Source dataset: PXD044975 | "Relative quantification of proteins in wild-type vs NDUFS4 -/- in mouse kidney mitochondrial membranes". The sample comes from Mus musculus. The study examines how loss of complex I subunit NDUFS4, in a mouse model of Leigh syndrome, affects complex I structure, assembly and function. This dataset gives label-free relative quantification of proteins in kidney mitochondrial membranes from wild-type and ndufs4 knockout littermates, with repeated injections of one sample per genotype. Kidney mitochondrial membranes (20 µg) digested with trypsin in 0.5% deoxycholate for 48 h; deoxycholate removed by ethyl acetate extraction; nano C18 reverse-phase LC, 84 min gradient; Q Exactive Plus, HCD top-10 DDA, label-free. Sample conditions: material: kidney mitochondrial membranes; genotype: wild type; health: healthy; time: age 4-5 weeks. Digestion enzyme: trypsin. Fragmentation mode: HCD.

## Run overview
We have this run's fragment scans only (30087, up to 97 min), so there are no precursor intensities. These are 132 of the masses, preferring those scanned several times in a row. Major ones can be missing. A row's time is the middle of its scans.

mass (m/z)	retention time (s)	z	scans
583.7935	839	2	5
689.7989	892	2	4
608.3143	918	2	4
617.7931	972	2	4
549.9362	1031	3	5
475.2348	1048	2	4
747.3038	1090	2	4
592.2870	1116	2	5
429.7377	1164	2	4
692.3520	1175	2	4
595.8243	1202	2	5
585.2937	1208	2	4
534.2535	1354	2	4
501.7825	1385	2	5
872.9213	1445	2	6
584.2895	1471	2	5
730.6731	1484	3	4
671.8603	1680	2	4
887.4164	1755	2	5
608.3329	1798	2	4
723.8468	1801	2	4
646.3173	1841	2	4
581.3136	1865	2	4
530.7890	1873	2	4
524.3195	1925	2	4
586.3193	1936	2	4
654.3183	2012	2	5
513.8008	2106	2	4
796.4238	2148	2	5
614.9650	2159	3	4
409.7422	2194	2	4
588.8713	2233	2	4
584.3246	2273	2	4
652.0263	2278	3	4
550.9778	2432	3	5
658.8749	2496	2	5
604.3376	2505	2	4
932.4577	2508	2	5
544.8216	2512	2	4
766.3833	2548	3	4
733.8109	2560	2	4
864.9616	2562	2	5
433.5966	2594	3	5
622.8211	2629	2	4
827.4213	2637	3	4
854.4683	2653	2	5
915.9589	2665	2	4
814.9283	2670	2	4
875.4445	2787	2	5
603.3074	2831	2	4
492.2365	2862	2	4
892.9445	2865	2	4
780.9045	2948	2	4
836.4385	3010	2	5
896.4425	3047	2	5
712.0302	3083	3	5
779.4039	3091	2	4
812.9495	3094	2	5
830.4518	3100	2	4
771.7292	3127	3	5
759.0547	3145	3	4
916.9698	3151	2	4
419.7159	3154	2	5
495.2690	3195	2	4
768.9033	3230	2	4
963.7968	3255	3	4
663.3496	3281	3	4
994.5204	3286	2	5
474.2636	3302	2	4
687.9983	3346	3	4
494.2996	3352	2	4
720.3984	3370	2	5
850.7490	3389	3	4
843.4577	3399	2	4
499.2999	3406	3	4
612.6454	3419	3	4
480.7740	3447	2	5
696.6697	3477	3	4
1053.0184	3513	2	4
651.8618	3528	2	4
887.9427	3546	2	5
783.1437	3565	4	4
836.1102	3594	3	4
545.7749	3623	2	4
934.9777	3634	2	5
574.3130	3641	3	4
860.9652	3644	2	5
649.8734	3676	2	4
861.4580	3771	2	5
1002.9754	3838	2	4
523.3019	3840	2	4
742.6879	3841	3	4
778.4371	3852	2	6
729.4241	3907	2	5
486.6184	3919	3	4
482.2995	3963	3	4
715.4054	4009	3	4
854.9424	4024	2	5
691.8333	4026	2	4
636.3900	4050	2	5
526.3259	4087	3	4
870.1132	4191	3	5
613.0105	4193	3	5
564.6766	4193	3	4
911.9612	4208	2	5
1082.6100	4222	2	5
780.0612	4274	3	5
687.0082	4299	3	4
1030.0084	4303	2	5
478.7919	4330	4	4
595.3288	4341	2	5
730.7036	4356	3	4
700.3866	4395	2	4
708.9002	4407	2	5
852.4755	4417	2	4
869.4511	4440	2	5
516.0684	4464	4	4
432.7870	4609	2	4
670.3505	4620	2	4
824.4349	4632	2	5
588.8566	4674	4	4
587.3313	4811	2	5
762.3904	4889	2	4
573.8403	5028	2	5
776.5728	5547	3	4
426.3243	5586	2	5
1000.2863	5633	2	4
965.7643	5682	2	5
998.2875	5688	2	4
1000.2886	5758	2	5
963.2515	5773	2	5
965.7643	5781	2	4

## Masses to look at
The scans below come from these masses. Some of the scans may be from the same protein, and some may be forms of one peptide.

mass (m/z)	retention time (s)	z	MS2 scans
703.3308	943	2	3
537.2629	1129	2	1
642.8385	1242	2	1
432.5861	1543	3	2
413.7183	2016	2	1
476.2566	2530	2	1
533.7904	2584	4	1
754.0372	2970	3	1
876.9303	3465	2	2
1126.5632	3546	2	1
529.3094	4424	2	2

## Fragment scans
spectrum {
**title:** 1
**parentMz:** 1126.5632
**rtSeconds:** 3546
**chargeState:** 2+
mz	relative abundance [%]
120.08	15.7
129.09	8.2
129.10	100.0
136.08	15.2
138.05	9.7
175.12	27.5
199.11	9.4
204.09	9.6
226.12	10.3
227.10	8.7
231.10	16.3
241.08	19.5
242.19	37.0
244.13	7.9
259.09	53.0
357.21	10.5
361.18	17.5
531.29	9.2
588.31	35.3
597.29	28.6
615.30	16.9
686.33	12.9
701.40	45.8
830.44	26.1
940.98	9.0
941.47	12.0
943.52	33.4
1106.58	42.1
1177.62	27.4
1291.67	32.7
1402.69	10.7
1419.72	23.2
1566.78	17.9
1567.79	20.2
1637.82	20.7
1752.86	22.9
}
Candidate sequences:
1) EELKDAFQNAYLELGGLGER [99%]
Identified fragments: 259.09 b2; 701.40 y7; 1106.58 y10; 242.19 internal LK; 588.31 y6; 943.52 y9; 1291.67 y12; 597.29 b5-H2O; 175.12 y1; 1177.62 y11; 830.44 y8; 1419.72 y13; 1752.86 y16; 1637.82 y15; 1567.79 y14 13C; 241.08 b2-H2O; 1566.78 y14; 361.18 y3; 615.30 b5; 231.10 a2; 120.08 immonium F; 136.08 immonium Y; 686.33 b6; 941.47 y17²⁺ 13C; 1402.69 y13-NH3; 357.21 internal LKD; 531.29 y5; 940.98 y17²⁺; 244.13 internal KD

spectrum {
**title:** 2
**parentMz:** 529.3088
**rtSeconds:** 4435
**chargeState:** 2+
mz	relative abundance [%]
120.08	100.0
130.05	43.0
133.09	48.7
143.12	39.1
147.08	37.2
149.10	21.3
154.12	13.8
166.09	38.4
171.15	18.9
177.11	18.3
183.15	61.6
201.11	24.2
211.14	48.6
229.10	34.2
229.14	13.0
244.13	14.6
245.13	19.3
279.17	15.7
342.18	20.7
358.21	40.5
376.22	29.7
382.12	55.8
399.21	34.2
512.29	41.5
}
Candidate sequences: unassigned

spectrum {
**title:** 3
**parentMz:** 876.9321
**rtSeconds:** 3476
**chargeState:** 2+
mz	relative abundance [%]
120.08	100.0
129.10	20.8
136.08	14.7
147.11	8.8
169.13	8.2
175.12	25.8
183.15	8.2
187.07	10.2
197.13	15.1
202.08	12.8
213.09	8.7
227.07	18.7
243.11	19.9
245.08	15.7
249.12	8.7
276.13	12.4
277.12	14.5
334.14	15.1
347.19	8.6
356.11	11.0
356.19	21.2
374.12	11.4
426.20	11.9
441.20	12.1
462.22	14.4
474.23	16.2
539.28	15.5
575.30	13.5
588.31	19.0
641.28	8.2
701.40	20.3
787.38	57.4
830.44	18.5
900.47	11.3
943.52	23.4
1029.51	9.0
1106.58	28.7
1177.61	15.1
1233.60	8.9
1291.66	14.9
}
Against scan 1, the neutral mass is about 499.26 Da lighter. Recurring here: scan 1's y1, y6, y7, y8, y9, y10, y11 and y12. Shifted by that mass: scan 1's b6 to 187.07 (b2 here).
Candidate sequences:
1) DAFQNAYLELGGLGER [99%]
Identified fragments: 120.08 immonium F; 1106.58 y10; 175.12 y1; 943.52 y9; 701.40 y7; 243.11 internal QN; 588.31 y6; 830.44 y8; 334.14 b3; 1177.61 y11; 1291.66 y12; 136.08 immonium Y; 276.13 internal FQ; 187.07 b2

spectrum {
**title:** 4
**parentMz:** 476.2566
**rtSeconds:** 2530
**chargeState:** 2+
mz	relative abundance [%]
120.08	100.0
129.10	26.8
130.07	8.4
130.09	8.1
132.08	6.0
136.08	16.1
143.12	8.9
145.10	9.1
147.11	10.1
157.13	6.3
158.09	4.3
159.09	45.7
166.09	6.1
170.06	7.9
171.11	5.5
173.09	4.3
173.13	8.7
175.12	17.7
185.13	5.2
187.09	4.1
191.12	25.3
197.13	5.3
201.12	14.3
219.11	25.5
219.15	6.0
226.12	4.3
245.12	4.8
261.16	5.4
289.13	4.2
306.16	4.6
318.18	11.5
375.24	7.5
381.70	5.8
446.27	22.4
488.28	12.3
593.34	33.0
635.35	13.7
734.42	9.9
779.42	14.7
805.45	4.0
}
Candidate sequences:
1) ATWFALSR [99%]
Identified fragments: 120.08 immonium F; 159.09 immonium W; 593.34 y5; 219.11 internal FA; 191.12 internal FA-CO; 446.27 y4; 175.12 y1; 779.42 y6; 201.12 internal LS; 145.10 a2; 173.13 internal LS-CO; 375.24 y3; 157.13 internal AL-CO; 381.70 y6-NH3²⁺; 185.13 internal AL; 245.12 y2-NH3; 158.09 y1-NH3; 173.09 b2

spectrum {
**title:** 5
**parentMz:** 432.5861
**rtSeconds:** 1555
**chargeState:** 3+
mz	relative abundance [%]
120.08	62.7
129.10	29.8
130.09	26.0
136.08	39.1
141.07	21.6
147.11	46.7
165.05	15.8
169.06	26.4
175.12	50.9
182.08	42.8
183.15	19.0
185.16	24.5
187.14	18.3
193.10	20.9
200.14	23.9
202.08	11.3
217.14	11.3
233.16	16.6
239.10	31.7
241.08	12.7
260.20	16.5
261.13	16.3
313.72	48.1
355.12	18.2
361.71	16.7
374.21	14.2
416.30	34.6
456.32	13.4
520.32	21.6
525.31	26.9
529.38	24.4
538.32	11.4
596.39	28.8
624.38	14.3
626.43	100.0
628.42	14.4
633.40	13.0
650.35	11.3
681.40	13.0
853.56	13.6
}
Candidate sequences:
1) ANQENLPILKR [99%]
Identified fragments: 626.43 y5; 175.12 y1; 313.72 y5²⁺; 416.30 y3; 169.06 b2-NH3; 529.38 y4; 200.14 y3-NH3²⁺; 853.56 y7

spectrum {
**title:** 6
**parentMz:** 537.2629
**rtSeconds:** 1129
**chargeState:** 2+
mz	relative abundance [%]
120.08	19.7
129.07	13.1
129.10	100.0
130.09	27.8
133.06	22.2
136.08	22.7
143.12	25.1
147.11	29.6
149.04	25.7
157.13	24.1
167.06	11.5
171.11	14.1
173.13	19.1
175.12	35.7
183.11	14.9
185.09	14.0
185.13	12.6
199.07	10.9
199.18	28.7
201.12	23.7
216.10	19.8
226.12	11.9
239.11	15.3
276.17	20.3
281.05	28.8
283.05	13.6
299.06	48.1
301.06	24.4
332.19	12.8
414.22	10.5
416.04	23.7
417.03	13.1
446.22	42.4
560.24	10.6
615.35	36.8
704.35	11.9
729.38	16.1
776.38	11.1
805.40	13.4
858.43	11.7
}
Candidate sequences:
1) TNENPLETR [99%]
Identified fragments: 615.35 y5; 175.12 y1; 276.17 y2; 216.10 b2; 729.38 y6; 858.43 y7; 199.07 b2-NH3

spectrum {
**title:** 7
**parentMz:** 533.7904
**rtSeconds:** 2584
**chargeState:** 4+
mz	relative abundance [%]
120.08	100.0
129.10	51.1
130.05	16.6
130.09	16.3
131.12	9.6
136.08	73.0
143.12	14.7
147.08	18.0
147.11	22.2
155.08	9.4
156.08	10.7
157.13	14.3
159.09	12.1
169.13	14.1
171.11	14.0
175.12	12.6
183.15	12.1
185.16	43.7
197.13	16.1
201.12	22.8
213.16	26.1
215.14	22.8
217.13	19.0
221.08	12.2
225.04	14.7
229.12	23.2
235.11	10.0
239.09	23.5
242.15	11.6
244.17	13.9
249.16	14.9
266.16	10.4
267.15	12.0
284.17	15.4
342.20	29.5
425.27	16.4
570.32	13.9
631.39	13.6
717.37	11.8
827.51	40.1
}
Candidate sequences:
1) IVEIPFN[Deamidated]STNKYQLSIHK [45%]
2) IVEIPFNSTN[Deamidated]KYQLSIHK [35%]
3) something else [20%]
The fragments leave the site open.
Identified fragments (best match): 120.08 immonium F; 136.08 immonium Y; 129.10 y1-H2O; 185.16 a2; 342.20 b3; 213.16 b2; 229.12 internal VE; 201.12 internal LS; 147.11 y1; 130.09 y1-NH3; 284.17 y2; 717.37 y12²⁺; 242.15 internal QL; 266.16 y2-H2O

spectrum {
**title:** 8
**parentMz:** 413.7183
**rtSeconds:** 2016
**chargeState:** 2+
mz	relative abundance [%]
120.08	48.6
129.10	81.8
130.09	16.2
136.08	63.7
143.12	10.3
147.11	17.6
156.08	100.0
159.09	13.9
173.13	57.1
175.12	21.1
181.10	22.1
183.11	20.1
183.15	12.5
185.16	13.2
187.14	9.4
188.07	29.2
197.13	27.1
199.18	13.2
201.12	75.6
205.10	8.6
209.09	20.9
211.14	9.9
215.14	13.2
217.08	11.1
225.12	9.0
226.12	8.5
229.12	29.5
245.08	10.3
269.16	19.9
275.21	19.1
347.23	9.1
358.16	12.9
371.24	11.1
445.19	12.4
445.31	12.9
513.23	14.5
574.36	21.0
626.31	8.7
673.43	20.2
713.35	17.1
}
Candidate sequences:
1) LSLDELH [99%]
Identified fragments: 156.08 y1; 201.12 b2; 173.13 a2; 183.11 b2-H2O; 269.16 y2; 713.35 y6; 513.23 y4; 358.16 internal LDE; 445.19 internal SLDE; 626.31 y5

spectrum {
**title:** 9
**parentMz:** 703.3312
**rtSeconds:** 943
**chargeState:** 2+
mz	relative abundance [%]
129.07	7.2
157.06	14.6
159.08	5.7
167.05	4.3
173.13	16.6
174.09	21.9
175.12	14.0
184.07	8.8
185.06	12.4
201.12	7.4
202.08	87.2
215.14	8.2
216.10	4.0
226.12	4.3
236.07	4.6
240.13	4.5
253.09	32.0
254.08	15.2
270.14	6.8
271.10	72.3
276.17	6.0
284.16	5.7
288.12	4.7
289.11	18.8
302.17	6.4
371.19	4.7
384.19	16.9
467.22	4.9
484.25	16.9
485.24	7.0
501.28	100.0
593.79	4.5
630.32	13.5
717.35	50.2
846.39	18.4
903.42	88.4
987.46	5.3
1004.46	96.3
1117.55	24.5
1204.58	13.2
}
Candidate sequences:
1) NSSLTGESEPQTR [99%]
Identified fragments: 501.28 y4; 1004.46 y9; 903.42 y8; 202.08 b2; 271.10 b3-H2O; 717.35 y6; 1117.55 y10; 174.09 a2; 289.11 b3; 846.39 y7; 384.19 b4-H2O; 484.25 y4-NH3; 173.13 internal SL-CO; 175.12 y1; 630.32 y5; 1204.58 y11; 185.06 b2-NH3; 184.07 b2-H2O; 215.14 internal LT; 201.12 internal SL; 485.24 b5-H2O; 302.17 internal SLT; 276.17 y2; 284.16 internal SLT-H2O; 159.08 internal TG; 288.12 internal TGE; 593.79 y11-H2O²⁺; 226.12 internal PQ

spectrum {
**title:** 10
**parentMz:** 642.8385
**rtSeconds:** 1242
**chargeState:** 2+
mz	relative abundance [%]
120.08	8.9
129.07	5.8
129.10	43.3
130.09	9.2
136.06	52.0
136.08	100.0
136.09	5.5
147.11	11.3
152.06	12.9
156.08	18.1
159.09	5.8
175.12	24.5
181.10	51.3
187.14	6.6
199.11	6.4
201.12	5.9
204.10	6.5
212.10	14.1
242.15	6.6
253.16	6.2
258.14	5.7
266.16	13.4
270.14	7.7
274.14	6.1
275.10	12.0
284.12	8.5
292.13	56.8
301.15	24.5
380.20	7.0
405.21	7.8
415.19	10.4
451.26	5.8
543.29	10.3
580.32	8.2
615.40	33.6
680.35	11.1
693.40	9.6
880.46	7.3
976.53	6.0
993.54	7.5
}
Candidate sequences:
1) YQLSIHKNPNA [99%]
Identified fragments: 136.08 immonium Y; 292.13 b2; 301.15 y3; 212.10 internal NP; 266.16 internal HK; 275.10 b2-NH3; 680.35 y6; 415.19 y4; 543.29 y5; 284.12 y3-NH3; 405.21 b3; 993.54 y9; 880.46 y8; 380.20 internal HKN; 242.15 internal QL; 204.10 y2; 976.53 y9-NH3; 201.12 internal LS; 451.26 internal LSIH

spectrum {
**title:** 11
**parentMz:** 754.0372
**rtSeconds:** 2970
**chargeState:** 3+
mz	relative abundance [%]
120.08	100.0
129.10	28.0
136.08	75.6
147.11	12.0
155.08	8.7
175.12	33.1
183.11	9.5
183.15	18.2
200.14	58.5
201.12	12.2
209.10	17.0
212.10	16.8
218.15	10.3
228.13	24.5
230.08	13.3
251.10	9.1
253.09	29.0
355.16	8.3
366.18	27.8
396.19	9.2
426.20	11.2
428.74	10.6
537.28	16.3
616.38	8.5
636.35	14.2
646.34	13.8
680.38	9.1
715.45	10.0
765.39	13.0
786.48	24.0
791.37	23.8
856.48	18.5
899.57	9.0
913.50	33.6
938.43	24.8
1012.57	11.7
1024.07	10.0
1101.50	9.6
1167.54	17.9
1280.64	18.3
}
Candidate sequences: no confident match

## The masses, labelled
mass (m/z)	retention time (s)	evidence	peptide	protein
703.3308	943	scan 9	NSSLTGESEPQTR	Atp1a1 (or a close relative)
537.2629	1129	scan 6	TNENPLETR	Atp1a1
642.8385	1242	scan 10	YQLSIHKNPNA	Atp1a1
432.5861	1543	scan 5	ANQENLPILKR	Atp1a1
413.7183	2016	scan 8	LSLDELH	Atp1a1
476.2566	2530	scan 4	ATWFALSR	Atp1a1
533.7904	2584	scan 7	IVEIPFN[Deamidated]STNKYQLSIHK (only a guess)	Atp1a1, if the peptide is right
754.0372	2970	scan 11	unknown	-
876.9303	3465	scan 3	DAFQNAYLELGGLGER	Atp1a1
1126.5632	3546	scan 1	EELKDAFQNAYLELGGLGER	Atp1a1
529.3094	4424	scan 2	unknown	-

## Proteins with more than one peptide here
- Scans 1, 3, 4, 5, 6, 8, 9 and 10: 8 peptides of Sodium/potassium-transporting ATPase subunit alpha-1 (Atp1a1, Q8VDN2). These scans cover residues 46-52, 215-227, 232-240, 416-423, 435-445, 488-498 and 532-551 of its 1023 residues. 1 of the peptides could also come from a close relative. Scan 7 may belong here too.